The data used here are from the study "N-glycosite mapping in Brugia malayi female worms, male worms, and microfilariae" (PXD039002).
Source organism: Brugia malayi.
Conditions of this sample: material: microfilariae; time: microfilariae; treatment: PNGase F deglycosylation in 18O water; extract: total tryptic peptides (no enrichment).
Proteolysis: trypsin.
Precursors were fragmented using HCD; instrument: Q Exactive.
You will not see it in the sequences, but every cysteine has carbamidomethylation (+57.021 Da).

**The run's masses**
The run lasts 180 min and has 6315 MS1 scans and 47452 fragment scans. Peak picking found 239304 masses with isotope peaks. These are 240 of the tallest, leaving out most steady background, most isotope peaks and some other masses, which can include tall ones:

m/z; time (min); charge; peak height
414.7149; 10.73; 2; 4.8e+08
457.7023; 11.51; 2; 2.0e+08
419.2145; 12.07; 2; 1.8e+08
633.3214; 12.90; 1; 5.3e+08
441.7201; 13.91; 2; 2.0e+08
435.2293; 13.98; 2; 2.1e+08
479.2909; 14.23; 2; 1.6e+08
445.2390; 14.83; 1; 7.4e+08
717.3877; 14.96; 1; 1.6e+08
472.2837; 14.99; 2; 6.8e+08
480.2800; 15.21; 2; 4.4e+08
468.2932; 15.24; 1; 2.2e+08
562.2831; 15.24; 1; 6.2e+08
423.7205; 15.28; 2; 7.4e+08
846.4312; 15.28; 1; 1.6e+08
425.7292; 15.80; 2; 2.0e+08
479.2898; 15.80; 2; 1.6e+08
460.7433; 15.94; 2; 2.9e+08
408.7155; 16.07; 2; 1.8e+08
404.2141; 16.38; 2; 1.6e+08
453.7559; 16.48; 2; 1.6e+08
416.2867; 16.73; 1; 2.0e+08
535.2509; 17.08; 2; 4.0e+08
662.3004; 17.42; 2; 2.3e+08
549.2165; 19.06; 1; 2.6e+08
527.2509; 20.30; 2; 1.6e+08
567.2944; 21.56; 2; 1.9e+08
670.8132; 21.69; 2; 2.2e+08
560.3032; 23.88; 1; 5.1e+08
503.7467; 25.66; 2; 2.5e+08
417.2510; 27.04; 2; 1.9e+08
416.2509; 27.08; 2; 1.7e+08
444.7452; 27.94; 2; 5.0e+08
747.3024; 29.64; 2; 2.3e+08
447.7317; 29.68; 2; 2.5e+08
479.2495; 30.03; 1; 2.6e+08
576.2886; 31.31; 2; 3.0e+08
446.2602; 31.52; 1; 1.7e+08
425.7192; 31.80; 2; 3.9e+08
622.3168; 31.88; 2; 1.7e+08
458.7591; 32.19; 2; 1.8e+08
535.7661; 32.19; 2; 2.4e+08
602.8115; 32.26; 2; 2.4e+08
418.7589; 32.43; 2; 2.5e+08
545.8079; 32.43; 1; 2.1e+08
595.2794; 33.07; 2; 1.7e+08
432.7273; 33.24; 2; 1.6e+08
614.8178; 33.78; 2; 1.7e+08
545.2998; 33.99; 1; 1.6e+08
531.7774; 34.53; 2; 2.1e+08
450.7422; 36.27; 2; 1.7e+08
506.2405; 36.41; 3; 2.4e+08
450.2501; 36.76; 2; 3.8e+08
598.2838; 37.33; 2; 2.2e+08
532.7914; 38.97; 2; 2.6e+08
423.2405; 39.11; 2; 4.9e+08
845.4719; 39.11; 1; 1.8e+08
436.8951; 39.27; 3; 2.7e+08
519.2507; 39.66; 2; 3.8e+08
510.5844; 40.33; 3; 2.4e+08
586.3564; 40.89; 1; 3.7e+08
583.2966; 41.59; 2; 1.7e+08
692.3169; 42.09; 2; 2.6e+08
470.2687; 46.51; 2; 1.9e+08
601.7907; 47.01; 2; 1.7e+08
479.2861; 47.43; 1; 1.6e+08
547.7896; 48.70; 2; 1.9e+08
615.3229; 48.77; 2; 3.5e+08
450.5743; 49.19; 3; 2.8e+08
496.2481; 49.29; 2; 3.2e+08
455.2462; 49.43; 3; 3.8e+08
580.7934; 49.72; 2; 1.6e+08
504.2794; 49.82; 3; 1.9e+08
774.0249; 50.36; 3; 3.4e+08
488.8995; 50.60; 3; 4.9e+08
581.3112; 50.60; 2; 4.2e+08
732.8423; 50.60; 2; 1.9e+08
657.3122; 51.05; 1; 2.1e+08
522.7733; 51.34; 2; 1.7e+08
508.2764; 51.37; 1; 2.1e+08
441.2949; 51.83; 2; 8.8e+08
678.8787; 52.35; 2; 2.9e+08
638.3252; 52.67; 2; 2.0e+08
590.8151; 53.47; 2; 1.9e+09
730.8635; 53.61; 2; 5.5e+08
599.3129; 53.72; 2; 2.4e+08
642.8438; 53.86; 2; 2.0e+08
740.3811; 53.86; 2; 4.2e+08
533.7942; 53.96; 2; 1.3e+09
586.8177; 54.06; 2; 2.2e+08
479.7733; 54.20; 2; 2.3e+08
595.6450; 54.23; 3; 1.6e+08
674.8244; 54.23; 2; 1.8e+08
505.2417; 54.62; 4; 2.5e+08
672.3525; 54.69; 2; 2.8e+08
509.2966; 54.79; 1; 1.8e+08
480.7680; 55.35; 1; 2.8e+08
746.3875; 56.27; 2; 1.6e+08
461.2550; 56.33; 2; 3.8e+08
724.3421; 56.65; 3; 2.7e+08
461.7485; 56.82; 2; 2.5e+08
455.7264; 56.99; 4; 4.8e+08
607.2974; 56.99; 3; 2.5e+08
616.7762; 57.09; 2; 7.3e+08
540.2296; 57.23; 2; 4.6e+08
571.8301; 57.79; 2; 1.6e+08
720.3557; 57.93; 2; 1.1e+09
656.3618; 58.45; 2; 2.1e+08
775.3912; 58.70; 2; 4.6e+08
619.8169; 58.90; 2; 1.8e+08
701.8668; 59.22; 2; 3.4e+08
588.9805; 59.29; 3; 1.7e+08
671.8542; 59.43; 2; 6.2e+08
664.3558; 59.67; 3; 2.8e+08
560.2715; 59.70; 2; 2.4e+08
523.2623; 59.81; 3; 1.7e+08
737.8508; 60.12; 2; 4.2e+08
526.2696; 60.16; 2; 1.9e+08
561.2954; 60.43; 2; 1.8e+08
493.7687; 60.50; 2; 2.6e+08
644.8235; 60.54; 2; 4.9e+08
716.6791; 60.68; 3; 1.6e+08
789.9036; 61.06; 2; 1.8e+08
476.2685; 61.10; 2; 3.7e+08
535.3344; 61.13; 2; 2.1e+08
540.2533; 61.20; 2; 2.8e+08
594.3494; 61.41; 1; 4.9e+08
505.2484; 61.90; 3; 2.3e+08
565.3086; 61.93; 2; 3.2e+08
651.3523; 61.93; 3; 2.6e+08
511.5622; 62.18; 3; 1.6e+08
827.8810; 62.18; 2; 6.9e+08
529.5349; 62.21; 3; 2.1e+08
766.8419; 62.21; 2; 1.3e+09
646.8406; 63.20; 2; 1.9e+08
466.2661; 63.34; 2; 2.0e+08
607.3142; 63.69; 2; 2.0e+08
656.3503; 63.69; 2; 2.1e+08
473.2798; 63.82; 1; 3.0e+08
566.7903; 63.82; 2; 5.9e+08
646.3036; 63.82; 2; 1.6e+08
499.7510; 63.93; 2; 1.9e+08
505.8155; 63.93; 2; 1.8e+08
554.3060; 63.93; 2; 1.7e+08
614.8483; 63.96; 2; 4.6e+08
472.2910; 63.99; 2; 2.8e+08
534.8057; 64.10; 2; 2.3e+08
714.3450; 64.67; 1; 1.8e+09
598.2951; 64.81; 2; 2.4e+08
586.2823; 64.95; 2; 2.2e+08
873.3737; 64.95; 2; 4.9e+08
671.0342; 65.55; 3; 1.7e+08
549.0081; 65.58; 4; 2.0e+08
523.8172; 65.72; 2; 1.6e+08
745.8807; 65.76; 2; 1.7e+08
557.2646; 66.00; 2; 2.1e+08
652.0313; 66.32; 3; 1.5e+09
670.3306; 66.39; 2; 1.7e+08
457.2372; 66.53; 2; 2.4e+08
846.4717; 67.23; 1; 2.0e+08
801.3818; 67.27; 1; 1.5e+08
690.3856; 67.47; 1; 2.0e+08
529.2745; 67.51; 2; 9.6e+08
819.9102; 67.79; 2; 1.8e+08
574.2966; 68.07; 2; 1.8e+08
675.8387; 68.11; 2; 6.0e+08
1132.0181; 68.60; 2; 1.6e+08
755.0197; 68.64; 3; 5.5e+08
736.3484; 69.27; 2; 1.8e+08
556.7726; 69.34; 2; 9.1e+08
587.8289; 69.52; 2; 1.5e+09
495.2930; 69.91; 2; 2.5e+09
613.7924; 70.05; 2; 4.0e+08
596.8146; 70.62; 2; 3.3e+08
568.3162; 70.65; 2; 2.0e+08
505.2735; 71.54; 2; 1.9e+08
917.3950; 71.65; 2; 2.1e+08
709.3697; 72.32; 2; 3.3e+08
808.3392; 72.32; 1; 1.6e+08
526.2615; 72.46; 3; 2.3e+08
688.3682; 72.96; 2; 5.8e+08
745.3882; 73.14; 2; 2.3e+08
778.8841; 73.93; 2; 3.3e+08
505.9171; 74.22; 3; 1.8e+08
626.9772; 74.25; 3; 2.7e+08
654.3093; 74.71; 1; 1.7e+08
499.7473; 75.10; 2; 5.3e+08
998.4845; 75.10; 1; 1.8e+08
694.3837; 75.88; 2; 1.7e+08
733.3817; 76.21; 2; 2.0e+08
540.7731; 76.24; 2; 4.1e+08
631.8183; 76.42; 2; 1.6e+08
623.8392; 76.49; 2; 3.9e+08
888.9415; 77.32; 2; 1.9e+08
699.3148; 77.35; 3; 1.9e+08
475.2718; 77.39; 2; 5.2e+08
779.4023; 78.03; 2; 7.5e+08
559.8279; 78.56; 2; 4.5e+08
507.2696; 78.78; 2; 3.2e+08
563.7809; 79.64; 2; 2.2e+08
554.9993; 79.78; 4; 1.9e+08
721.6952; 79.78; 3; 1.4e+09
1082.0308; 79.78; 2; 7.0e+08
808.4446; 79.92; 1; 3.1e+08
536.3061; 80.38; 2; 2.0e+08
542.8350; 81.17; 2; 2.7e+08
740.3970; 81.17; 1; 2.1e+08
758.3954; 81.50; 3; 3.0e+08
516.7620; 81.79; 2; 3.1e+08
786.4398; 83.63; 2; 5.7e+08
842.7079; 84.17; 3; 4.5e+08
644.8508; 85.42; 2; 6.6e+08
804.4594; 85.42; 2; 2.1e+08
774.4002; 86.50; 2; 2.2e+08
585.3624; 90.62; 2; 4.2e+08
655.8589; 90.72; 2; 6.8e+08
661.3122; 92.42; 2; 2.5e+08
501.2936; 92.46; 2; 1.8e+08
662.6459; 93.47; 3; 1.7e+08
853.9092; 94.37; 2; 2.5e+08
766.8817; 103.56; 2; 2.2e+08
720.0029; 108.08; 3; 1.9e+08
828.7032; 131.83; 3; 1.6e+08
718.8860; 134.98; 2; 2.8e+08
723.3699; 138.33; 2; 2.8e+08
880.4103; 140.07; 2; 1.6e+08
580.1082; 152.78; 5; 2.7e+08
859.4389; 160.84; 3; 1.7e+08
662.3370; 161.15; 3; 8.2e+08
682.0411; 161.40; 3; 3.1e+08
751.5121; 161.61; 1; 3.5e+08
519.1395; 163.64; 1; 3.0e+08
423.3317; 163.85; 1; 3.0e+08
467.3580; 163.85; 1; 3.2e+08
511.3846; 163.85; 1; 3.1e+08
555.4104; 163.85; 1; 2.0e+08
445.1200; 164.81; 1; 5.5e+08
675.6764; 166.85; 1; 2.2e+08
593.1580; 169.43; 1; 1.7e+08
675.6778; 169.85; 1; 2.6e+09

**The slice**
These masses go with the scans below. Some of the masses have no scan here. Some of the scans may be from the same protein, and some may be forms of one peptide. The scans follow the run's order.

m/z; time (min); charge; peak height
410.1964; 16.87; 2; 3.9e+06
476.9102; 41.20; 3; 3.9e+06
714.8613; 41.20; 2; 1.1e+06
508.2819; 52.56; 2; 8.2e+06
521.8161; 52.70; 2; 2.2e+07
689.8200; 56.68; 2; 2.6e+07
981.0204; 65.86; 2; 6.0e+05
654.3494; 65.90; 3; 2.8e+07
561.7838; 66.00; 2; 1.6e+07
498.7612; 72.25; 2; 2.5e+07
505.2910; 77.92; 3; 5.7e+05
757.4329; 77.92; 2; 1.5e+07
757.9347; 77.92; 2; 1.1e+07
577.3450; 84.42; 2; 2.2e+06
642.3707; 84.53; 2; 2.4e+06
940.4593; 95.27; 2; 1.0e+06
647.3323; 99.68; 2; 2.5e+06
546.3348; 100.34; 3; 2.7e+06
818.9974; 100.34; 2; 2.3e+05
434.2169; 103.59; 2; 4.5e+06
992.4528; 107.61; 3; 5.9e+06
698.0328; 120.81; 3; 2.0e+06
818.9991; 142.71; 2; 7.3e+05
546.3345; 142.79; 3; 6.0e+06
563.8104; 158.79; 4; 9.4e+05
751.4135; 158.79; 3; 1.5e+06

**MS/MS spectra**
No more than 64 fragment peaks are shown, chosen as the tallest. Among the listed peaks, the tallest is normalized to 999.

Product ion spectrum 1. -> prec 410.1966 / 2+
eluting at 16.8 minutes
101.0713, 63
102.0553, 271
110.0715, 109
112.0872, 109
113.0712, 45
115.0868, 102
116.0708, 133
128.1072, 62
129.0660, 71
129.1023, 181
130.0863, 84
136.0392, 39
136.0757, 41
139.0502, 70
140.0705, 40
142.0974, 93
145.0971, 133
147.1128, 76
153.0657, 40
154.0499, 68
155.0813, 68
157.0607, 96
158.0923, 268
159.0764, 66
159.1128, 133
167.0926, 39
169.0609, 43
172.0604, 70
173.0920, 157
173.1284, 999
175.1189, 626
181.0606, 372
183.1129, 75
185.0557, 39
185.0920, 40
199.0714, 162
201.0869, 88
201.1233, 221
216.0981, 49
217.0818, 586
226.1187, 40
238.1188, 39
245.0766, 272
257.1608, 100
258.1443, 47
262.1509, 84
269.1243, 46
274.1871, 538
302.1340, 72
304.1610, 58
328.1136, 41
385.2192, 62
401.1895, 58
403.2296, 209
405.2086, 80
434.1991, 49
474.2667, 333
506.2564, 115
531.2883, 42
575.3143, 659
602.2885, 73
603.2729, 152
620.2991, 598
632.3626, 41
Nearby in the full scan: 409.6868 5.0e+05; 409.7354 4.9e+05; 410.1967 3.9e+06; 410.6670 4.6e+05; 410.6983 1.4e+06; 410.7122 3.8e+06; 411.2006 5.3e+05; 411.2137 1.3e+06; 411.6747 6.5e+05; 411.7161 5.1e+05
Top candidate: DETAEVR
Conf.: 0.90
From: Protein phosphatase PP2A regulatory subunit A (bma-paa-1, A0A0J9XLP4)
Explained peaks:
- y5, 575.3143
- y1, 175.1189
- a2, 217.0818
- y2, 274.1871
- y4, 474.2667
- b2, 245.0766
- imm(E), 102.0553
- y1-NH3, 158.0923
- y3, 403.2296
- imm(R-NH3), 112.0872
- y2-NH3, 257.1608
- internal-ETA, 302.1340
- y3-H2O, 385.2192
- precursor-H2O++, 401.1895
- b3-H2O, 328.1136

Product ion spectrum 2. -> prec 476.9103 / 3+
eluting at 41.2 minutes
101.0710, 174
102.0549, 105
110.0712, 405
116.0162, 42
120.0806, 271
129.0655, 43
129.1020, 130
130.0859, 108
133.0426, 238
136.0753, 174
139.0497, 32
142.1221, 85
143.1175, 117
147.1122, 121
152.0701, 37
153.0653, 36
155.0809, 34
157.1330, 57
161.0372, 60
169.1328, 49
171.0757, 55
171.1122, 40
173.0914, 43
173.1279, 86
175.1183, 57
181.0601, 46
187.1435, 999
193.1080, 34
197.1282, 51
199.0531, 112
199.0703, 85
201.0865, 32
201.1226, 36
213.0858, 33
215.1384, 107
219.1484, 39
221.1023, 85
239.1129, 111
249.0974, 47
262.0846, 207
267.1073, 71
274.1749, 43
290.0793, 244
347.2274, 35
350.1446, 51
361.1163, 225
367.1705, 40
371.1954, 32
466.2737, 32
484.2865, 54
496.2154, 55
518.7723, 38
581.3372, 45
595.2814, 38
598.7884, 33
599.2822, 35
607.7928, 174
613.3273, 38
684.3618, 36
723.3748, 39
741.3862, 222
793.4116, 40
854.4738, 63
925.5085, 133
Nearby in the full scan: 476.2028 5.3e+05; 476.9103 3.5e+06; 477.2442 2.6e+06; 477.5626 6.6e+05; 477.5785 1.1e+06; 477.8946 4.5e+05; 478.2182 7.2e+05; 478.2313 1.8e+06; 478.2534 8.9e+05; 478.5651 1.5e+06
Top candidate: TLCEALGAEHTVK
Conf.: 0.99
From: Protein phosphatase PP2A regulatory subunit A (bma-paa-1, A0A0J9XLP4)
Explained peaks:
- a2, 187.1435
- imm(H), 110.0712
- internal-CE, 290.0793
- imm(C(cam)), 133.0426
- internal-CEA, 361.1163
- y7, 741.3862
- internal-CE-CO, 262.0846
- internal-GA-CO, 101.0710
- y11++, 607.7928
- y9, 925.5085
- y1-H2O, 129.1020
- y1, 147.1122
- internal-LG-CO, 143.1175
- internal-HT, 239.1129
- y1-NH3, 130.0859
- b2, 215.1384
- imm(E), 102.0549
- internal-TV-CO, 173.1279
- internal-HT-H2O, 221.1023
- internal-EH, 267.1073
- y8, 854.4738
- y4, 484.2865
- b2-H2O, 197.1282
- internal-EH-H2O, 249.0974
- internal-GA, 129.0655
- internal-EA-CO, 173.0914
- internal-LG, 171.1122
- y7-H2O, 723.3748
- y5, 613.3273
- y10-H2O++, 518.7723
- y6, 684.3618
- internal-TV, 201.1226
- y11-NH3++, 599.2822
- y3, 347.2274
- y11-H2O++, 598.7884
- y4-H2O, 466.2737
- internal-EA, 201.0865
- y7++, 371.1954

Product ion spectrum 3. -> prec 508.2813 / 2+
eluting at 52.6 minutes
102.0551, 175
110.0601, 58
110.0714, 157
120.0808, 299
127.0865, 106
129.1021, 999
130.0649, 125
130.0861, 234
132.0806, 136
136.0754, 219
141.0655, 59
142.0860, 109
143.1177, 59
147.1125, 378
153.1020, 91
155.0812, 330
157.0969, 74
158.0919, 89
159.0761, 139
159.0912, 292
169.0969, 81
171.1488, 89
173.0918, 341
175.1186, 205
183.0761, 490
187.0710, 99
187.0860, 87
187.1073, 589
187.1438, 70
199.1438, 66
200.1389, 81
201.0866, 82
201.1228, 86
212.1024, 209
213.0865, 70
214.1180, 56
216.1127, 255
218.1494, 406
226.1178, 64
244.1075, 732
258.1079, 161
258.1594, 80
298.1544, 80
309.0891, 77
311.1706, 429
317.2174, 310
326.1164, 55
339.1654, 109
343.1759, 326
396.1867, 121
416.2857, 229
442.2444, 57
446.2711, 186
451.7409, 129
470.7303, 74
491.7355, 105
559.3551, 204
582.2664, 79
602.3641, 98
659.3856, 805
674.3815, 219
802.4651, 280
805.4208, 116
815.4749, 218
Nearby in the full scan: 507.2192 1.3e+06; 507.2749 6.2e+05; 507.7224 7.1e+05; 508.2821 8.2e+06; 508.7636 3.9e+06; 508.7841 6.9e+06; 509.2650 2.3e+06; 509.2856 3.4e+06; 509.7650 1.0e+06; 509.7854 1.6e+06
Top candidate: EAGVGWVVAK
Conf.: 0.99
From: Bm6087 (Bm6087, A0A0H5S2U1)
Explained peaks:
- y1-H2O, 129.1021
- y6, 659.3856
- b2-H2O, 183.0761
- y2, 218.1494
- y1, 147.1125
- a2, 173.0918
- internal-VGW, 343.1759
- y3, 317.2174
- imm(W), 159.0912
- y1-NH3, 130.0861
- y4, 416.2857
- y8, 815.4749
- a1, 102.0551
- b3, 258.1079
- b5-H2O, 396.1867
- b4-H2O, 339.1654
- y5, 602.3641
- y2-NH3, 201.1228
- b2, 201.0866
- y2-H2O, 200.1389
- b6-H2O, 582.2664
- internal-VGWV, 442.2444
- internal-GVG, 214.1180

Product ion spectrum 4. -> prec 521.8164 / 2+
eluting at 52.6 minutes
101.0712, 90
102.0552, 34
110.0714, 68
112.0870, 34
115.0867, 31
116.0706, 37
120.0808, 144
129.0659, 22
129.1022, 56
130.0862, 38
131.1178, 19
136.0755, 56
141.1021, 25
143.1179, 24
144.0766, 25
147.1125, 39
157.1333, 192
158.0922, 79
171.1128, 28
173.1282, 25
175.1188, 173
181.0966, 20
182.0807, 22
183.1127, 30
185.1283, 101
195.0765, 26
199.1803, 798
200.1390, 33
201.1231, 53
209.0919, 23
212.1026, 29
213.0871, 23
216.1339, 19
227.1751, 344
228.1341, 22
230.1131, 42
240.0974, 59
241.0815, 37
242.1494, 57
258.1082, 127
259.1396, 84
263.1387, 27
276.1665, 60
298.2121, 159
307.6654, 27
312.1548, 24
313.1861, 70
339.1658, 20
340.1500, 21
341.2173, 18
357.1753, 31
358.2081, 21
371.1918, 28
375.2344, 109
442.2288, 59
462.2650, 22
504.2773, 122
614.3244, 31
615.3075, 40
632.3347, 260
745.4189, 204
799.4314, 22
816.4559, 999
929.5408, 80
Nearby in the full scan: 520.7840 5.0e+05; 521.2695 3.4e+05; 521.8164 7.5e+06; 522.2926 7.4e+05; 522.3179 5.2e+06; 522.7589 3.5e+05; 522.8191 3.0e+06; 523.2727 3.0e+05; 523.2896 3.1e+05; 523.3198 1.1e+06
Top candidate: IIAIQEVTR
Conf.: 0.99
From: Bm6087 (Bm6087, A0A0H5S2U1)
Explained peaks:
- y7, 816.4559
- a2, 199.1803
- b2, 227.1751
- y5, 632.3347
- y6, 745.4189
- internal-IA-CO, 157.1333
- y1, 175.1188
- b3, 298.2121
- internal-QE, 258.1082
- y4, 504.2773
- y3, 375.2344
- internal-IA, 185.1283
- imm(Q), 101.0712
- y2-NH3, 259.1396
- y8, 929.5408
- y1-NH3, 158.0922
- internal-AIQ, 313.1861
- y2, 276.1665
- internal-AIQE, 442.2288
- internal-QE-H2O, 240.0974
- internal-IQ, 242.1494
- internal-VT, 201.1231
- internal-QE-CO, 230.1131
- y5-NH3, 615.3075
- imm(R-NH3), 112.0870
- imm(E), 102.0552
- internal-QEV, 357.1753
- y5-H2O, 614.3244
- internal-VT-H2O, 183.1127
- internal-IQE, 371.1918
- y5-H2O++, 307.6654
- internal-VT-CO, 173.1282
- y7-NH3, 799.4314
- y3-NH3, 358.2081
- internal-QEV-H2O, 339.1658

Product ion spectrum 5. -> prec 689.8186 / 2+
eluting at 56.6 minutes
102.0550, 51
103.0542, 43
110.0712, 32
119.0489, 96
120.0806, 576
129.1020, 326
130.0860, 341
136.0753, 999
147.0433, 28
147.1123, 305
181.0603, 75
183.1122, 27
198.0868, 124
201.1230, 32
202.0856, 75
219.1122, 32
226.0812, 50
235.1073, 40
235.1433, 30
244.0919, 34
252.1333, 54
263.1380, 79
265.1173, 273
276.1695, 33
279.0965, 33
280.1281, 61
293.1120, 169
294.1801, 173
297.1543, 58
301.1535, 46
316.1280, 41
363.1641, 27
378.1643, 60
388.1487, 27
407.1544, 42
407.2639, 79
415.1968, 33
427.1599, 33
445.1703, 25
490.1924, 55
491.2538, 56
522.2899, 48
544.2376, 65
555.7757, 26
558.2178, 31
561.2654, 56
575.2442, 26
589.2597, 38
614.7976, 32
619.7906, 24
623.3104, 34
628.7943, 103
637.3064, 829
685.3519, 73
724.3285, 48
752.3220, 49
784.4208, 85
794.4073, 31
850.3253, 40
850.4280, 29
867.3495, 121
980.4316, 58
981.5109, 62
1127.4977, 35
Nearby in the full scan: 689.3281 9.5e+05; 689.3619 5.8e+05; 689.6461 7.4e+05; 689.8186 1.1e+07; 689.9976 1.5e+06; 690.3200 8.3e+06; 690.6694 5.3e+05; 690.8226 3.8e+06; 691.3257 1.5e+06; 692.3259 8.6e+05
Top candidate: not identified

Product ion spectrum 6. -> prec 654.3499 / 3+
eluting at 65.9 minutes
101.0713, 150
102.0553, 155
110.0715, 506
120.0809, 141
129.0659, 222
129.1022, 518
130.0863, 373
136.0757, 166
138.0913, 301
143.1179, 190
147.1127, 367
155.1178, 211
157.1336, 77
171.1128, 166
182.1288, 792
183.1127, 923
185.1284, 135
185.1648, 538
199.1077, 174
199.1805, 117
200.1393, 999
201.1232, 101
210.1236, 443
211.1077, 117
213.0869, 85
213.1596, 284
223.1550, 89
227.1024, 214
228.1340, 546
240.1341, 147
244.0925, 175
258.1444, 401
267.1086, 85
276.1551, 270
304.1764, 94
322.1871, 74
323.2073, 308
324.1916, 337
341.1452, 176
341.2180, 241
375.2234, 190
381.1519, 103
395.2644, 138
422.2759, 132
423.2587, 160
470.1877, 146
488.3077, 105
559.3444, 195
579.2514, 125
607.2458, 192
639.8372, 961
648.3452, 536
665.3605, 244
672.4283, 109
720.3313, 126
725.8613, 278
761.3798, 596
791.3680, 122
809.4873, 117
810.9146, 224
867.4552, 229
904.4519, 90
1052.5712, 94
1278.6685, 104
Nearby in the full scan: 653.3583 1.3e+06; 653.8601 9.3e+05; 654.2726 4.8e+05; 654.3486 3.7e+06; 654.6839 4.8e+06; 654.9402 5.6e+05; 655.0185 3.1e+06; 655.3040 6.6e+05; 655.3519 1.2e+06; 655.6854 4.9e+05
Top candidate: QVLVAGDPENEHIALVEK
Conf.: 0.99
From: Bm6087 (Bm6087, A0A0H5S2U1)
Explained peaks:
- a2, 200.1393
- y11++, 639.8372
- y14++, 761.3798
- b2, 228.1340
- internal-VL-CO, 185.1648
- precursor-H2O+++, 648.3452
- y1-H2O, 129.1022
- imm(H), 110.0715
- b2-H2O, 210.1236
- y2-H2O, 258.1444
- y1-NH3, 130.0863
- y1, 147.1127
- b3-NH3, 324.1916
- b3-H2O, 323.2073
- internal-VL, 213.1596
- y13++, 725.8613
- y2, 276.1551
- b7-H2O, 665.3605
- b3, 341.2180
- y16++, 867.4552
- y15++, 810.9146
- internal-AG, 129.0659
- internal-PE, 227.1024
- y5, 559.3444
- internal-PENEH, 607.2458
- y3, 375.2234
- internal-VA-CO, 143.1179
- internal-PEN, 341.1452
- internal-EN, 244.0925
- internal-PE-CO, 199.1077
- internal-VA, 171.1128
- b4-NH3, 423.2587
- imm(E), 102.0553
- a1, 101.0713
- internal-PENE, 470.1877
- internal-IA, 185.1284
- b4-H2O, 422.2759
- internal-PENEHI, 720.3313
- b2-NH3, 211.1077
- y7, 809.4873
- y6, 672.4283
- y4, 488.3077
- y11, 1278.6685
- internal-NEH, 381.1519
- y9, 1052.5712
- internal-EH, 267.1086
- internal-DP, 213.0869
- internal-IA-CO, 157.1336
- internal-HIA, 322.1871

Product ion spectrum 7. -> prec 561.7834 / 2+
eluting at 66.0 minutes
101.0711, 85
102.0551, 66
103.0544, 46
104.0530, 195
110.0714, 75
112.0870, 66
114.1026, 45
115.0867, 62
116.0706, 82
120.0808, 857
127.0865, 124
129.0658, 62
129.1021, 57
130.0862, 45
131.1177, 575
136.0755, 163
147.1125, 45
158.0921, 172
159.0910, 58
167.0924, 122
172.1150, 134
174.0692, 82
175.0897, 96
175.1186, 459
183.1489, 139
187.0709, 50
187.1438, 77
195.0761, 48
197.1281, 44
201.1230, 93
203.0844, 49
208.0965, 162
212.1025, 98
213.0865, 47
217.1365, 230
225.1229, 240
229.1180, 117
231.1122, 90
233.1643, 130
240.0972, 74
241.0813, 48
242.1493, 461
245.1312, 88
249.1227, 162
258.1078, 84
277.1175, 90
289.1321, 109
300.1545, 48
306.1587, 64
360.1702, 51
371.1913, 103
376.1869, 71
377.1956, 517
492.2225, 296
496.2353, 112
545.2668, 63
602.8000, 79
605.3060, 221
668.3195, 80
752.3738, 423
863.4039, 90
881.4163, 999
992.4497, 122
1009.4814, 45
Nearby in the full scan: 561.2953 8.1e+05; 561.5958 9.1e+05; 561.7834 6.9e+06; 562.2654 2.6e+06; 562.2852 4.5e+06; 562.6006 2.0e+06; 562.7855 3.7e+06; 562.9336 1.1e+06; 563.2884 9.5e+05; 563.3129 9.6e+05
Top candidate: LQEFIDAMR
Conf.: 0.99
From: Bm6087 (Bm6087, A0A0H5S2U1)
Explained peaks:
- y7, 881.4163
- imm(F), 120.0808
- y3, 377.1956
- b2, 242.1493
- y1, 175.1186
- y6, 752.3738
- y4, 492.2225
- b2-NH3, 225.1229
- y5, 605.3060
- imm(M), 104.0530
- y1-NH3, 158.0921
- internal-EF-CO, 249.1227
- y8-NH3, 992.4497
- internal-ID, 229.1180
- y8-H2O++, 496.2353
- y2-NH3, 289.1321
- b3, 371.1913
- internal-AM-CO, 175.0897
- internal-ID-CO, 201.1230
- y7-H2O, 863.4039
- internal-EF, 277.1175
- imm(Q), 101.0711
- internal-QE, 258.1078
- internal-QE-H2O, 240.0972
- internal-FID, 376.1869
- imm(R-NH3), 112.0870
- imm(E), 102.0551
- y2, 306.1587
- y3-NH3, 360.1702
- internal-DA, 187.0709
- internal-AM, 203.0844
- internal-IDA, 300.1545
- y8, 1009.4814

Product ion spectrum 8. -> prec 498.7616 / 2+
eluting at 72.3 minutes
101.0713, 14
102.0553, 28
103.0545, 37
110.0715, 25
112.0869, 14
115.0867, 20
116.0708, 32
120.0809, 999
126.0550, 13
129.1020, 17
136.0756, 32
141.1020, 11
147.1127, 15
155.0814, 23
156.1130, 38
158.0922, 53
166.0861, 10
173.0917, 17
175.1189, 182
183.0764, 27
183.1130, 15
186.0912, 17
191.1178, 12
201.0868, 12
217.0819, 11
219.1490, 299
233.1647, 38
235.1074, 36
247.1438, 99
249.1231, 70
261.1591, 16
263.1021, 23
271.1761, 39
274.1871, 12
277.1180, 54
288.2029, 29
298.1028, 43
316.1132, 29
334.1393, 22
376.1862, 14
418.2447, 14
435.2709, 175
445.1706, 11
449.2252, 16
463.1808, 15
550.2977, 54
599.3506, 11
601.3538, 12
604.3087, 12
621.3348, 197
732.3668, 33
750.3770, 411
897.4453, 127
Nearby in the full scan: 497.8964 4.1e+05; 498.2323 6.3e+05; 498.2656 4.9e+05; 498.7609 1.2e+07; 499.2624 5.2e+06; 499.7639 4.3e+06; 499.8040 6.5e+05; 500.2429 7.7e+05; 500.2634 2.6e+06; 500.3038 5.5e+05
Top candidate: VFEADFLR
Conf.: 0.99
From: Protein phosphatase PP2A regulatory subunit A (bma-paa-1, A0A0J9XLP4)
Explained peaks:
- imm(F), 120.0809
- y6, 750.3770
- a2, 219.1490
- y5, 621.3348
- y1, 175.1189
- y3, 435.2709
- y7, 897.4453
- b2, 247.1438
- internal-FE-CO, 249.1231
- y4, 550.2977
- internal-FE, 277.1180
- y1-NH3, 158.0922
- internal-EAD-H2O, 298.1028
- y2-NH3, 271.1761
- internal-FL-CO, 233.1647
- internal-DF-CO, 235.1074
- y6-H2O, 732.3668
- y2, 288.2029
- internal-EAD, 316.1132
- imm(E), 102.0553
- internal-EA-H2O, 183.0764
- internal-DF, 263.1021
- internal-ADF, 334.1393
- internal-EA-CO, 173.0917
- y7++, 449.2252
- internal-FL, 261.1591
- internal-FEAD, 463.1808
- imm(R-NH3), 112.0869
- y3-NH3, 418.2447
- b3, 376.1862
- internal-EA, 201.0868
- y5-NH3, 604.3087

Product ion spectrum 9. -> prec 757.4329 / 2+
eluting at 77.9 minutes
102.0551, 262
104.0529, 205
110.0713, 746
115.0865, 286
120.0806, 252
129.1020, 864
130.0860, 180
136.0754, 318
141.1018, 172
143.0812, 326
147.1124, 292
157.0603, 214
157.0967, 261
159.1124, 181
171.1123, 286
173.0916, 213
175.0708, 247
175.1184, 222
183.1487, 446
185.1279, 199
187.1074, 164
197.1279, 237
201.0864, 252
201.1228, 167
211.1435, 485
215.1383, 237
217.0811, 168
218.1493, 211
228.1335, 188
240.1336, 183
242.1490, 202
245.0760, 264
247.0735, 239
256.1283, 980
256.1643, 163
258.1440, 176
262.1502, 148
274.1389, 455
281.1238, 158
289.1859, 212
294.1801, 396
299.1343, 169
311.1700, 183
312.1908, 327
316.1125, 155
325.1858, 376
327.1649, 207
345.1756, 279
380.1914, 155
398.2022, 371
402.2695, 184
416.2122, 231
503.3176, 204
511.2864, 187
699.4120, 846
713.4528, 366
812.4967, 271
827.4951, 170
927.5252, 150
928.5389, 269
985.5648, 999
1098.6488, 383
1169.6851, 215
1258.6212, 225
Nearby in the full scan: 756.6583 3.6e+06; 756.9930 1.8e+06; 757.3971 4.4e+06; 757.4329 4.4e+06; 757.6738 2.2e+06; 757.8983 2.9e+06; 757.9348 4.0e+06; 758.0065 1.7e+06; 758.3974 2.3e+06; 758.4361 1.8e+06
Top candidate: SSVAALGTNPLTLAAK
Conf.: 0.99
From: Bm6087 (Bm6087, A0A0H5S2U1)
Explained peaks:
- y10, 985.5648
- b3-H2O, 256.1283
- y1-H2O, 129.1020
- b3, 274.1389
- internal-PLT-H2O, 294.1801
- y11, 1098.6488
- internal-NPL, 325.1858
- b5-H2O, 398.2022
- y7, 713.4528
- internal-PLT, 312.1908
- y1, 147.1124
- b4, 345.1756
- y9, 928.5389
- b2, 175.0708
- b5, 416.2122
- y12, 1169.6851
- b2-H2O, 157.0603
- y3, 289.1859
- y2, 218.1493
- b4-H2O, 327.1649
- y5, 503.3176
- internal-VAA, 242.1490
- b6-H2O, 511.2864
- y4, 402.2695
- internal-SVA-H2O, 240.1336
- y1-NH3, 130.0860
- internal-SVA, 258.1440
- y8, 827.4951
- y2-NH3, 201.1228
- internal-AAL, 256.1643

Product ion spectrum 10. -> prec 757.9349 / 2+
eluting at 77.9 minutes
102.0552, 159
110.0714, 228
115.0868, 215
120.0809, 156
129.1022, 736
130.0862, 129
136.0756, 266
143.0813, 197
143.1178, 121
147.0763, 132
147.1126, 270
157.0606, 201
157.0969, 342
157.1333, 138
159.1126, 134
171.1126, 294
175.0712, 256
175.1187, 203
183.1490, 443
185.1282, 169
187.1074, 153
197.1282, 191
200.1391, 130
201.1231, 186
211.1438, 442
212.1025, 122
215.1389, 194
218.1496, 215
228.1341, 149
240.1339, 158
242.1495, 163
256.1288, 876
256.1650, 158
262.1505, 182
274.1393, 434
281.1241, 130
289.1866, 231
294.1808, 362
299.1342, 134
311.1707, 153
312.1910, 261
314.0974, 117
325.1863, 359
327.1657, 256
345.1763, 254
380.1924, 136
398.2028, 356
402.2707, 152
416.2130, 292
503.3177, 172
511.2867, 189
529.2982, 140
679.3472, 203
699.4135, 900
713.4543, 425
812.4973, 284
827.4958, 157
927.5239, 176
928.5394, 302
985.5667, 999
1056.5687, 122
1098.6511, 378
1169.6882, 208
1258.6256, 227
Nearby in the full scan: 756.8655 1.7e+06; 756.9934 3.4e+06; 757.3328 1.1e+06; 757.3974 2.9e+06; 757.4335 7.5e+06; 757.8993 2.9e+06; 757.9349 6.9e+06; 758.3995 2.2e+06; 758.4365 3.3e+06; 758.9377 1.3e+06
Top candidate: SSVAALGTNPLTLAAK with an M+1 precursor
Conf.: 0.99
From: Bm6087 (Bm6087, A0A0H5S2U1)
Explained peaks:
- y10, 985.5667
- b3-H2O, 256.1288
- y1-H2O, 129.1022
- internal-PL-CO, 183.1490
- internal-PL, 211.1438
- b3, 274.1393
- y7, 713.4543
- y11, 1098.6511
- internal-PLT-H2O, 294.1808
- internal-NPL, 325.1863
- b5-H2O, 398.2028
- y9, 928.5394
- internal-VA, 171.1126
- b5, 416.2130
- y1, 147.1126
- internal-PLT, 312.1910
- b2, 175.0712
- b4-H2O, 327.1657
- b4, 345.1763
- y3, 289.1866
- y2, 218.1496
- internal-AA-CO, 115.0868
- y12, 1169.6882
- b2-H2O, 157.0606
- internal-AA, 143.0813
- internal-LT, 215.1389
- internal-LT-H2O, 197.1282
- b6-H2O, 511.2867
- y2-NH3, 201.1231
- y5, 503.3177
- internal-AL, 185.1282
- internal-VAA, 242.1495
- internal-AAL, 256.1650
- y8, 827.4958
- internal-SV, 187.1074
- y4, 402.2707
- b6, 529.2982
- internal-AL-CO, 157.1333
- internal-SV-CO, 159.1126
- a2, 147.0763
- y2-H2O, 200.1391
- y1-NH3, 130.0862
- internal-NP, 212.1025
- internal-VA-CO, 143.1178

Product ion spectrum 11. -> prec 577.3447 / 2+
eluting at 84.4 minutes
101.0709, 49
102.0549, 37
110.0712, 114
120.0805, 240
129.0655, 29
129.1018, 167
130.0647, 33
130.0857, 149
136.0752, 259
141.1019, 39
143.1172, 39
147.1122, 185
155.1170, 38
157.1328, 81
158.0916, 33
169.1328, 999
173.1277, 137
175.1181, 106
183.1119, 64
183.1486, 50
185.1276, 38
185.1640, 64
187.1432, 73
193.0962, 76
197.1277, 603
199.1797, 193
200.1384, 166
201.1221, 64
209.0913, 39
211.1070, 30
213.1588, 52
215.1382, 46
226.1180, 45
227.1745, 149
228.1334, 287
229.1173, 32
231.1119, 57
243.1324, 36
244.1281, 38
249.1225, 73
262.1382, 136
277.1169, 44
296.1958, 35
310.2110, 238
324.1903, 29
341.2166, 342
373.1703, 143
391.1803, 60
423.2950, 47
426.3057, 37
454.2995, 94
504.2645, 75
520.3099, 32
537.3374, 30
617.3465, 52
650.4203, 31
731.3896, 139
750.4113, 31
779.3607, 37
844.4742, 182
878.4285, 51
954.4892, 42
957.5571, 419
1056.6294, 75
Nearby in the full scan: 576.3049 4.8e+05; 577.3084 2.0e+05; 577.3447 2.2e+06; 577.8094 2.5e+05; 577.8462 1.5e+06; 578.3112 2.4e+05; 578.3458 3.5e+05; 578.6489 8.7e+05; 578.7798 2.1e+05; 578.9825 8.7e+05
Top candidate: PVLINLIEDK
Conf.: 0.99
From: Protein phosphatase PP2A regulatory subunit A (bma-paa-1, A0A0J9XLP4)
Explained peaks:
- a2, 169.1328
- b2, 197.1277
- y8, 957.5571
- internal-LIN, 341.2166
- internal-IN, 228.1334
- b3, 310.2110
- internal-LI-CO, 199.1797
- y1, 147.1122
- y7, 844.4742
- y1-H2O, 129.1018
- internal-IN-CO, 200.1384
- y1-NH3, 130.0857
- internal-LI, 227.1745
- y3-H2O, 373.1703
- y6, 731.3896
- y2, 262.1382
- internal-LINL, 454.2995
- y9, 1056.6294
- y4, 504.2645
- internal-VL-CO, 185.1640
- y3, 391.1803
- internal-VL, 213.1588
- y5, 617.3465
- b4, 423.2950
- internal-IE-CO, 215.1382
- y2-H2O, 244.1281
- imm(E), 102.0549
- internal-IE, 243.1324
- b5-NH3, 520.3099
- b6, 650.4203
- b5, 537.3374

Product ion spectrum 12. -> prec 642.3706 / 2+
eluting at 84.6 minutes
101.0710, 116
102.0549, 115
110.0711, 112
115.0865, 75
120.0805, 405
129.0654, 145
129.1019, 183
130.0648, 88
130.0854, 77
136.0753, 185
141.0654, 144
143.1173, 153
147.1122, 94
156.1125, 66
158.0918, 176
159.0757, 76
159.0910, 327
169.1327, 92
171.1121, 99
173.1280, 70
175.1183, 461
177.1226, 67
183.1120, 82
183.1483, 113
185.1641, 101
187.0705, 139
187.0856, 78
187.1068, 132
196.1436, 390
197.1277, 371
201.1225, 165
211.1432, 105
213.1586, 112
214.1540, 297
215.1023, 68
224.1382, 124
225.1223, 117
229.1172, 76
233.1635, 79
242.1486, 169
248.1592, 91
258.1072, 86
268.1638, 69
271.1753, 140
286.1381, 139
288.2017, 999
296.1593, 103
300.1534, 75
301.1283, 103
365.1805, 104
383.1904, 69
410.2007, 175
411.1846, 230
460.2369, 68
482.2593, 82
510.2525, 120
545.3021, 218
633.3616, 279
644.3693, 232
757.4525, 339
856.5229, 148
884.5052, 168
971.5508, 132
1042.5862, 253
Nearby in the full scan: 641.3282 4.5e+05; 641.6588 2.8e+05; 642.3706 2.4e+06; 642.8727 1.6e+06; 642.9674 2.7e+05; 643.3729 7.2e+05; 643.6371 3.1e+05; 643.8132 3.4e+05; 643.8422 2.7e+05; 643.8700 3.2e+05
Top candidate: QLADVLVAADIR
Conf.: 0.99
From: Bm6087 (Bm6087, A0A0H5S2U1)
Explained peaks:
- y2, 288.2017
- y1, 175.1183
- y7, 757.4525
- a2, 214.1540
- precursor-H2O++, 633.3616
- y10, 1042.5862
- y6, 644.3693
- b4-NH3, 411.1846
- y5, 545.3021
- y1-NH3, 158.0918
- b4-H2O, 410.2007
- b2, 242.1486
- internal-DI-CO, 201.1225
- internal-VA-CO, 143.1173
- y8, 856.5229
- y2-NH3, 271.1753
- internal-ADV, 286.1381
- internal-AD, 187.0705
- y9, 971.5508
- internal-DV-CO, 187.1068
- b2-H2O, 224.1382
- b5-NH3, 510.2525
- b2-NH3, 225.1223
- a1, 101.0710
- internal-VL, 213.1586
- b3-NH3, 296.1593
- internal-VL-CO, 185.1641
- internal-VA, 171.1121
- internal-AAD, 258.1072
- internal-DI, 229.1172
- internal-AD-CO, 159.0757
- internal-LAD, 300.1534
- internal-DV, 215.1023

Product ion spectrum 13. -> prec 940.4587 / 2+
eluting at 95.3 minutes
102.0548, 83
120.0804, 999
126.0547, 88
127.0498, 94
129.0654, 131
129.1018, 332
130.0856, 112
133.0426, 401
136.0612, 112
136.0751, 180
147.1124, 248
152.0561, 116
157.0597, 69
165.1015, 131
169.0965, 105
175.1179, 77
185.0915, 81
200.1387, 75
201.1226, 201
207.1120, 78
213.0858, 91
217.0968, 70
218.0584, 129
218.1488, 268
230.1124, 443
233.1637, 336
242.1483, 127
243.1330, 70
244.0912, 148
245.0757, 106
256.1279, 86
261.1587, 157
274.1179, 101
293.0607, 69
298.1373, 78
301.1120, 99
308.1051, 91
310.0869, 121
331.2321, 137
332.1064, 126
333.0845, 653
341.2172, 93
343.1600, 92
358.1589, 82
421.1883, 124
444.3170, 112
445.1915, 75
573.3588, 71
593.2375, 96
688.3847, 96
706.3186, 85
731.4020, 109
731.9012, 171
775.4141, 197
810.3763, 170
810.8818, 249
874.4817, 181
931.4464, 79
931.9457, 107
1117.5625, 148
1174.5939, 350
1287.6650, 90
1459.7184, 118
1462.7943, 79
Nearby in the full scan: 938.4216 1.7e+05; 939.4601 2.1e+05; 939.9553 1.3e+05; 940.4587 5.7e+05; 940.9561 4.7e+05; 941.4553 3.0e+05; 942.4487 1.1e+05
Top candidate: IFCGDLGNEVSDELLAK
Conf.: 0.99
From: RNA-binding protein 42 (bma-rbm-42, A0A1P6CAB8)
Explained peaks:
- imm(F), 120.0804
- internal-CGD, 333.0845
- imm(C(cam)), 133.0426
- y11, 1174.5939
- a2, 233.1637
- y1-H2O, 129.1018
- y2, 218.1488
- y15++ iso1, 810.8818
- y1, 147.1124
- y2-NH3, 201.1226
- y7, 775.4141
- y8, 874.4817
- y15++, 810.3763
- b2, 261.1587
- y10, 1117.5625
- internal-NE, 244.0912
- y3, 331.2321
- internal-CG, 218.0584
- internal-SDE, 332.1064
- b3, 421.1883
- y14, 1459.7184
- y1-NH3, 130.0856
- y4, 444.3170
- precursor-NH3++, 931.9457
- internal-DE, 245.0757
- internal-GNE, 301.1120
- b5, 593.2375
- y6, 688.3847
- internal-NEV, 343.1600
- internal-FC, 308.1051
- y12, 1287.6650
- b6, 706.3186
- imm(E), 102.0548
- internal-DEL, 358.1589
- precursor-H2O++, 931.4464
- y2-H2O, 200.1387
- internal-SDEL, 445.1915
- y5, 573.3588
- internal-EL, 243.1330

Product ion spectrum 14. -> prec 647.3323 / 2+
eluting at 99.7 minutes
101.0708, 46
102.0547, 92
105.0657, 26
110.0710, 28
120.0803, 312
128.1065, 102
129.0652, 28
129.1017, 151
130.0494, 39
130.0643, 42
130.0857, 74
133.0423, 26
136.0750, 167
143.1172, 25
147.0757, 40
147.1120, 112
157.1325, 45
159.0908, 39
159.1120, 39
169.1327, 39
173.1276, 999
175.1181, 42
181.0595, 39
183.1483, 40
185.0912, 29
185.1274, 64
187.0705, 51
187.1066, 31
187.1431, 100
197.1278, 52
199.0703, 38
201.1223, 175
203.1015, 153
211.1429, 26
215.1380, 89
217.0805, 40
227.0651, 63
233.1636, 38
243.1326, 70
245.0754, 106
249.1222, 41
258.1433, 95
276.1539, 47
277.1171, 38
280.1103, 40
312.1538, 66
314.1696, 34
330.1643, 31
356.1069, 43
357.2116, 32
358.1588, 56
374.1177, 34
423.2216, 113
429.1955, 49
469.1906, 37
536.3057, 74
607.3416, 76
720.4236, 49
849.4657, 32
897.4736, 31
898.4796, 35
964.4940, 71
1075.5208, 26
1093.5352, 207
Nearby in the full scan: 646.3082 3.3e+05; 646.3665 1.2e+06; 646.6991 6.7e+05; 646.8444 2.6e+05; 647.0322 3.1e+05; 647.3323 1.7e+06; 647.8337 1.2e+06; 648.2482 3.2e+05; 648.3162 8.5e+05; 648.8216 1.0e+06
Top candidate: SIEDELALFEK
Conf.: 0.99
From: RNA-binding protein 42 (bma-rbm-42, A0A1P6CAB8)
Explained peaks:
- a2, 173.1276
- imm(F), 120.0803
- y9, 1093.5352
- b2, 201.1223
- y1-H2O, 129.1017
- y3, 423.2216
- y1, 147.1120
- internal-ED, 245.0754
- y2-H2O, 258.1433
- imm(E), 102.0547
- internal-IE-CO, 215.1380
- y5, 607.3416
- y1-NH3, 130.0857
- y4, 536.3057
- y8, 964.4940
- internal-IE, 243.1326
- b3-H2O, 312.1538
- internal-LA, 185.1274
- internal-ED-H2O, 227.0651
- internal-IED, 358.1588
- y6, 720.4236
- internal-DELA, 429.1955
- y2, 276.1539
- internal-LA-CO, 157.1325
- internal-EDE-H2O, 356.1069
- internal-FE-CO, 249.1222
- internal-ED-CO, 217.0805
- internal-FE, 277.1171
- internal-EDE, 374.1177
- internal-ELA, 314.1696
- y7, 849.4657
- b3, 330.1643
- y9-H2O, 1075.5208

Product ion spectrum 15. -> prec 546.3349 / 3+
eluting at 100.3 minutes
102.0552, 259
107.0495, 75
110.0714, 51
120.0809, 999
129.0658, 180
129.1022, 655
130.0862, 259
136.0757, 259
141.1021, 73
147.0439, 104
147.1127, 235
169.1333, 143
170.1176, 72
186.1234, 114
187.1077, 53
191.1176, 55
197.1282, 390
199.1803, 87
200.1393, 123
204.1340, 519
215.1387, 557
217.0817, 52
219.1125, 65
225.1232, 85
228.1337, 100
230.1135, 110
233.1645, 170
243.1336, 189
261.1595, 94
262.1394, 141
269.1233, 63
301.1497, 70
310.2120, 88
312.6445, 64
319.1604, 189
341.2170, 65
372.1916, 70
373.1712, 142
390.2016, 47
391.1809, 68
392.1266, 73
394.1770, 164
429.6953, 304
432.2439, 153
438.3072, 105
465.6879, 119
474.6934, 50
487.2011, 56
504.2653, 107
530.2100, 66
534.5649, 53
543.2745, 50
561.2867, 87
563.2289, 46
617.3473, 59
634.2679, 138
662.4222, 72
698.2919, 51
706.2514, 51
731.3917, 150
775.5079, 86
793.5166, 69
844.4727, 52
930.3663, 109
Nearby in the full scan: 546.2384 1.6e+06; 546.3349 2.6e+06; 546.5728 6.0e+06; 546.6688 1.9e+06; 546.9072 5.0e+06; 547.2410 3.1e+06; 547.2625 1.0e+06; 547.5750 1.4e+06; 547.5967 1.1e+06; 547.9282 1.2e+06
Relative to scan 11, the neutral mass is about 483.31 Da heavier. Recurring here: that scan's y1, y2, y3, y4, y5, y6 and y7. Shifted by that mass: scan 11's b3 to 793.5166 (b7 here).
Top candidate: ELIKPVLINLIEDK
Conf.: 0.99
From: Protein phosphatase PP2A regulatory subunit A (bma-paa-1, A0A0J9XLP4)
Explained peaks:
- y1-H2O, 129.1022
- a2, 215.1387
- a1, 102.0552
- y1-NH3, 130.0862
- y1, 147.1127
- b2, 243.1336
- y6, 731.3917
- y3-H2O, 373.1712
- y2, 262.1394
- y4, 504.2653
- internal-IKPV, 438.3072
- internal-PVL, 310.2120
- b7-H2O, 775.5079
- b2-H2O, 225.1232
- b6-H2O, 662.4222
- b7, 793.5166
- y3, 391.1809
- internal-LIN, 341.2170
- y5, 617.3473
- y7, 844.4727

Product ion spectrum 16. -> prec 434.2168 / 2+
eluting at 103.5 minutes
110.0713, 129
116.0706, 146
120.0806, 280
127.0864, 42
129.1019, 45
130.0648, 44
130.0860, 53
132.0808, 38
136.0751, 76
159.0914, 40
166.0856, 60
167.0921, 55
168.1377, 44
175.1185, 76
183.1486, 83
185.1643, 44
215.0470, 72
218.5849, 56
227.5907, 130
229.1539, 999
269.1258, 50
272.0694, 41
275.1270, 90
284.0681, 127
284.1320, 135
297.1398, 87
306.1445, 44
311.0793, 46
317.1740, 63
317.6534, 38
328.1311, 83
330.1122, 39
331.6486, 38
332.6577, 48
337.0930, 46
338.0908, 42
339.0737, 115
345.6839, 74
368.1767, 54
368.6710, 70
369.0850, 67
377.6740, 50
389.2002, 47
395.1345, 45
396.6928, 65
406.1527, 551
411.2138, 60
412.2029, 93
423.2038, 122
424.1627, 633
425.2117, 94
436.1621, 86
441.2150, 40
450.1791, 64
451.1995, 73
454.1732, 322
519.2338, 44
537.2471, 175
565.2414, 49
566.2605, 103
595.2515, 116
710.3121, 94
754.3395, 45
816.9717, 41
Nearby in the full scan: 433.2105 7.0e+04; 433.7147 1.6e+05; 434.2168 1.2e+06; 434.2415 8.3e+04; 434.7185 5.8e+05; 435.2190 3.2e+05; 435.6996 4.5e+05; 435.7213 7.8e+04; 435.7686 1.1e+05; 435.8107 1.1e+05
Top candidate: unknown

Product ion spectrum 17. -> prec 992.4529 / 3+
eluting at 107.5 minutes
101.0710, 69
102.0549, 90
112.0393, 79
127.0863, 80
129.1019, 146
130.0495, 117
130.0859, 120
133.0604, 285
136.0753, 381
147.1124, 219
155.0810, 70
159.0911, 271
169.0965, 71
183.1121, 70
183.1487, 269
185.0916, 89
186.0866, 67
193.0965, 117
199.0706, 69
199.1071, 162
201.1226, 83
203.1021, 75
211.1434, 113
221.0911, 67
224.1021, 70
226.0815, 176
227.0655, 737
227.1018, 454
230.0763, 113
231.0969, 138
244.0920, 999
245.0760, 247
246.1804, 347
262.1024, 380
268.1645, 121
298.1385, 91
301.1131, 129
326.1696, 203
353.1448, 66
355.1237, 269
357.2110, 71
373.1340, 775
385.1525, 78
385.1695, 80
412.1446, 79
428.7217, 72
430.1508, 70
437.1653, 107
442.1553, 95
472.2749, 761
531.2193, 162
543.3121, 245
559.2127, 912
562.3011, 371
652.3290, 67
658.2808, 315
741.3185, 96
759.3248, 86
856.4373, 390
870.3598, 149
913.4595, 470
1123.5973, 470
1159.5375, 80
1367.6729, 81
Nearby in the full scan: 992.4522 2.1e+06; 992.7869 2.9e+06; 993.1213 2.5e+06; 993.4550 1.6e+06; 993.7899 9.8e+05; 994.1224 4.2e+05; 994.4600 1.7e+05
Top candidate: (ac)-SDQWVTEANDVTGYDEPLGPSEAPEVK
Conf.: 0.99
From: 40S ribosomal protein S5, putative (bma-rps-5, A0A0K0J023)
Explained peaks:
- internal-DQ, 244.0920
- b4, 559.2127
- b3, 373.1340
- y4, 472.2749
- b2-H2O, 227.0655
- y11, 1123.5973
- y9, 913.4595
- internal-EP, 227.1018
- y8, 856.4373
- imm(Y), 136.0753
- y11++, 562.3011
- y2, 246.1804
- b5, 658.2808
- imm(W), 159.0911
- internal-PL-CO, 183.1487
- b3-H2O, 355.1237
- b2, 245.0760
- y5, 543.3121
- y1, 147.1124
- internal-PEV, 326.1696
- a4, 531.2193
- internal-EP-CO, 199.1071
- b7-H2O, 870.3598
- y1-H2O, 129.1019
- internal-TE, 231.0969
- internal-AND, 301.1131
- internal-PLG, 268.1645
- y1-NH3, 130.0859
- b1, 130.0495
- internal-GY-CO, 193.0965
- internal-PL, 211.1434
- internal-ND, 230.0763
- internal-TGYD, 437.1653
- b6-H2O, 741.3185
- internal-EAP, 298.1385
- a1, 102.0549
- internal-PS, 185.0916
- b6, 759.3248
- internal-VT, 201.1226
- y13, 1367.6729
- internal-GP-CO, 127.0863
- y22++, 1159.5375
- internal-PSEA, 385.1695
- internal-TE-CO, 203.1021
- y8++, 428.7217
- internal-AP, 169.0965
- y3-H2O, 357.2110
- internal-VT-H2O, 183.1121
- internal-GP, 155.0810
- imm(Q), 101.0710
- internal-AN, 186.0866
- internal-GY, 221.0911

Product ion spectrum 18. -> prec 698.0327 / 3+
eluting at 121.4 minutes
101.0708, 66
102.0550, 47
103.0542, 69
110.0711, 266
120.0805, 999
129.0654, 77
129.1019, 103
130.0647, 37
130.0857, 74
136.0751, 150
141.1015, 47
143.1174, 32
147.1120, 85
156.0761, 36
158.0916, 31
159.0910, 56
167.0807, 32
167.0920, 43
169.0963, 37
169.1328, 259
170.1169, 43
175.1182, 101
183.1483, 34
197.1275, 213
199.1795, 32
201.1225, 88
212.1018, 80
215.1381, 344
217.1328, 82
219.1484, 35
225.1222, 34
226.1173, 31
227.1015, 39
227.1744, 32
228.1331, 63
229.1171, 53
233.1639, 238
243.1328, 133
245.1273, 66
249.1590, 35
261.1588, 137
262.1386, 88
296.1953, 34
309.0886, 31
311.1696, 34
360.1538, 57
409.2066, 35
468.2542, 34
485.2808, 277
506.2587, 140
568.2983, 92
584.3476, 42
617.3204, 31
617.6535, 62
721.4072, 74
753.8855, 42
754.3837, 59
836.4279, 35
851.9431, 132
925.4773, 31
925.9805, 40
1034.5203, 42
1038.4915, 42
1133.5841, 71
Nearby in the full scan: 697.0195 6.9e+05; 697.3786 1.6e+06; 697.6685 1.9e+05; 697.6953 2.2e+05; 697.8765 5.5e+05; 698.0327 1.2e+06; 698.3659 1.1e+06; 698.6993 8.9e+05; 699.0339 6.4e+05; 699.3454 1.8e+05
Top candidate: EIFPVVQQLSDDHVPNVR
Conf.: 0.99
From: Protein phosphatase PP2A regulatory subunit A (bma-paa-1, A0A0J9XLP4)
Explained peaks:
- imm(F), 120.0805
- a2, 215.1381
- y4, 485.2808
- imm(H), 110.0711
- internal-PV-CO, 169.1328
- internal-IF-CO, 233.1639
- internal-PV, 197.1275
- internal-IF, 261.1588
- b2, 243.1328
- y15++, 851.9431
- y1, 175.1182
- y15+++, 568.2983
- internal-LS, 201.1225
- internal-FP-CO, 217.1328
- internal-PN, 212.1018
- y6, 721.4072
- imm(Q), 101.0708
- internal-FP, 245.1273
- internal-VQ, 228.1331
- y16+++ iso1, 617.6535
- y13++ iso1, 754.3837
- a1, 102.0550
- y9, 1038.4915
- y13++, 753.8855
- y5, 584.3476
- y16++ iso1, 925.9805
- y7, 836.4279
- b2-H2O, 225.1222
- internal-PVV, 296.1953
- internal-VPN, 311.1696
- y4-NH3, 468.2542
- y1-NH3, 158.0916
- y16++, 925.4773
- y16+++, 617.3204

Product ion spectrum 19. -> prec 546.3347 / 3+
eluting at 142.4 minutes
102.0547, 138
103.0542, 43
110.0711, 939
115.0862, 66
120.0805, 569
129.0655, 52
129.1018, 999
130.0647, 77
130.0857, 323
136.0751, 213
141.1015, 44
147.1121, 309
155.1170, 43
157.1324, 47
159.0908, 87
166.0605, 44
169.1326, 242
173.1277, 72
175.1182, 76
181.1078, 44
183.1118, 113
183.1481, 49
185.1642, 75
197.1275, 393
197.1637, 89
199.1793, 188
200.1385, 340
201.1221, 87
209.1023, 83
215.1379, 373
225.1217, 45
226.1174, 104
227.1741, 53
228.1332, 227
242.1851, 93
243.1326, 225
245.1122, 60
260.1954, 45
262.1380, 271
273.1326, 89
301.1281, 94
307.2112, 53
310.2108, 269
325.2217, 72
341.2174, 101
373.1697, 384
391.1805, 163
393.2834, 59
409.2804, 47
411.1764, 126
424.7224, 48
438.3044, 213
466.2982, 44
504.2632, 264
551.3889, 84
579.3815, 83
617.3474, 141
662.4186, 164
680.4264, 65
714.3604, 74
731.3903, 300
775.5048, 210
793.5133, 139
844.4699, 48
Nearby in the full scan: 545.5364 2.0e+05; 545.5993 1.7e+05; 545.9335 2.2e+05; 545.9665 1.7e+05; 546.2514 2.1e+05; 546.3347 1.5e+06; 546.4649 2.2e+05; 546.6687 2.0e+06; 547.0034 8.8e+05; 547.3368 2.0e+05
Same precursor as scan 15, but 42 min later. The peaks in common include scan 15's b7, y1, y2, y3, y4, y5, y6 and y7.
Top candidate: ELIKPVLINLIEDK
Conf.: 0.99
From: Protein phosphatase PP2A regulatory subunit A (bma-paa-1, A0A0J9XLP4)
Explained peaks:
- y1-H2O, 129.1018
- y3-H2O, 373.1697
- a2, 215.1379
- y1-NH3, 130.0857
- y1, 147.1121
- y6, 731.3903
- y2, 262.1380
- internal-PVL, 310.2108
- y4, 504.2632
- b2, 243.1326
- internal-IKPV, 438.3044
- b7-H2O, 775.5048
- b6-H2O, 662.4186
- y3, 391.1805
- y5, 617.3474
- b7, 793.5133
- a1, 102.0547
- internal-LIN, 341.2174
- y6-NH3, 714.3604
- internal-KPV, 325.2217
- b6, 680.4264
- y2-NH3, 245.1122
- y7, 844.4699
- b2-H2O, 225.1217
- b4-H2O, 466.2982

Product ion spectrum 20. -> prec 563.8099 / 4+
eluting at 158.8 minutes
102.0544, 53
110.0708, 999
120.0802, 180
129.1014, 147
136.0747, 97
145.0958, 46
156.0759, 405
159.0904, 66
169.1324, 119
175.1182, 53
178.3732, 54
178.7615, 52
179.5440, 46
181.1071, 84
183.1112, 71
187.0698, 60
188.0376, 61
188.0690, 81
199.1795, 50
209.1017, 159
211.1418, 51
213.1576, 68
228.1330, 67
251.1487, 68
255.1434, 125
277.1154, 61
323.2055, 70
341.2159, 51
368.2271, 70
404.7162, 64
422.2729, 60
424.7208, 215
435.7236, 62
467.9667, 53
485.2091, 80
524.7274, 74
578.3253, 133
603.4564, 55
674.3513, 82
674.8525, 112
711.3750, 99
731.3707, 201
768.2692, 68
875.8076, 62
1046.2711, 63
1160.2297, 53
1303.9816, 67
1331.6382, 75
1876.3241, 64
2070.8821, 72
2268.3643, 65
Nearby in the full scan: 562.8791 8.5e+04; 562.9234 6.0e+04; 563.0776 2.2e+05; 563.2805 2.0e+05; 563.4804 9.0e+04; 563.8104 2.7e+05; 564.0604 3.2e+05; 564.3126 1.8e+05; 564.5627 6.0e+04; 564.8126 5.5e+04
Top candidate: HAFEIIHLLSGENPVQVLVH
Conf.: 0.90
From: 40S ribosomal protein S5, putative (bma-rps-5, A0A0K0J023)
Explained peaks:
- imm(H), 110.0708
- y1, 156.0759
- b7++, 424.7208
- b13++, 731.3707
- imm(F), 120.0802
- b2, 209.1017
- y5-NH3, 578.3253
- y2, 255.1434
- b12++ iso1, 674.8525
- b6, 711.3750
- a2, 181.1071
- b12++, 674.3513
- b4, 485.2091
- y3, 368.2271
- internal-VL, 213.1576
- internal-IH, 251.1487
- internal-VQ, 228.1330
- internal-FE, 277.1154
- internal-GE, 187.0698
- imm(E), 102.0544
- internal-QVL, 341.2159

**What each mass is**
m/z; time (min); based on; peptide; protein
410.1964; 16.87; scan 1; DETAEVR; bma-paa-1
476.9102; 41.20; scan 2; TLCEALGAEHTVK; bma-paa-1
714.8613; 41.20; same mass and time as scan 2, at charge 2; TLCEALGAEHTVK; bma-paa-1
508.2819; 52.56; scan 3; EAGVGWVVAK; Bm6087 (A0A0H5S2U1)
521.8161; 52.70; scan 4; IIAIQEVTR; Bm6087 (A0A0H5S2U1)
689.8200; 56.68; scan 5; unknown; -
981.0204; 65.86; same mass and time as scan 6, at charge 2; QVLVAGDPENEHIALVEK; Bm6087 (A0A0H5S2U1)
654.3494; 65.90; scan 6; QVLVAGDPENEHIALVEK; Bm6087 (A0A0H5S2U1)
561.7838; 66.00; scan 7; LQEFIDAMR; Bm6087 (A0A0H5S2U1)
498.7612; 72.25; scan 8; VFEADFLR; bma-paa-1
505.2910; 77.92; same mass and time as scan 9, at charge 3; SSVAALGTNPLTLAAK; Bm6087 (A0A0H5S2U1)
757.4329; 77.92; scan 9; SSVAALGTNPLTLAAK; Bm6087 (A0A0H5S2U1)
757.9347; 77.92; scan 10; SSVAALGTNPLTLAAK with an M+1 precursor; Bm6087 (A0A0H5S2U1)
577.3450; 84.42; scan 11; PVLINLIEDK; bma-paa-1
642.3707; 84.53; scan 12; QLADVLVAADIR; Bm6087 (A0A0H5S2U1)
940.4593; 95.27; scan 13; IFCGDLGNEVSDELLAK; bma-rbm-42
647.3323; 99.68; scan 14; SIEDELALFEK; bma-rbm-42
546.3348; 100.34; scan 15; ELIKPVLINLIEDK; bma-paa-1
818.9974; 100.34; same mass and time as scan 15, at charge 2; ELIKPVLINLIEDK; bma-paa-1
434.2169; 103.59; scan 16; unknown; -
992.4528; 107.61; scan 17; (ac)-SDQWVTEANDVTGYDEPLGPSEAPEVK; bma-rps-5
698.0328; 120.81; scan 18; EIFPVVQQLSDDHVPNVR; bma-paa-1
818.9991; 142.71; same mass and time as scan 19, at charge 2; ELIKPVLINLIEDK; bma-paa-1
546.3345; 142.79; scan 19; ELIKPVLINLIEDK; bma-paa-1
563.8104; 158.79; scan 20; HAFEIIHLLSGENPVQVLVH; bma-rps-5
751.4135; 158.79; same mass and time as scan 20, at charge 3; HAFEIIHLLSGENPVQVLVH; bma-rps-5

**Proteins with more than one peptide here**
- Scans 1, 2, 8, 11, 15, 18 and 19: 6 peptides of Protein phosphatase PP2A regulatory subunit A (bma-paa-1, A0A0J9XLP4). These scans cover residues 199-206, 246-259, 379-385 and 511-541 of its 594 residues.
- Scans 3, 4, 6, 7, 9, 10 and 12: 6 peptides of Bm6087 (Bm6087, A0A0H5S2U1). These scans cover residues 74-82, 100-111, 175-184, 221-236, 360-368 and 377-394 of its 426 residues.
- Scans 13 and 14: 2 peptides of RNA-binding protein 42 (bma-rbm-42, A0A1P6CAB8). These scans cover residues 8-18 and 247-263 of its 344 residues.
- Scans 17 and 20: 2 peptides of 40S ribosomal protein S5, putative (bma-rps-5, A0A0K0J023). These scans cover residues 2-28 and 105-124 of its 214 residues.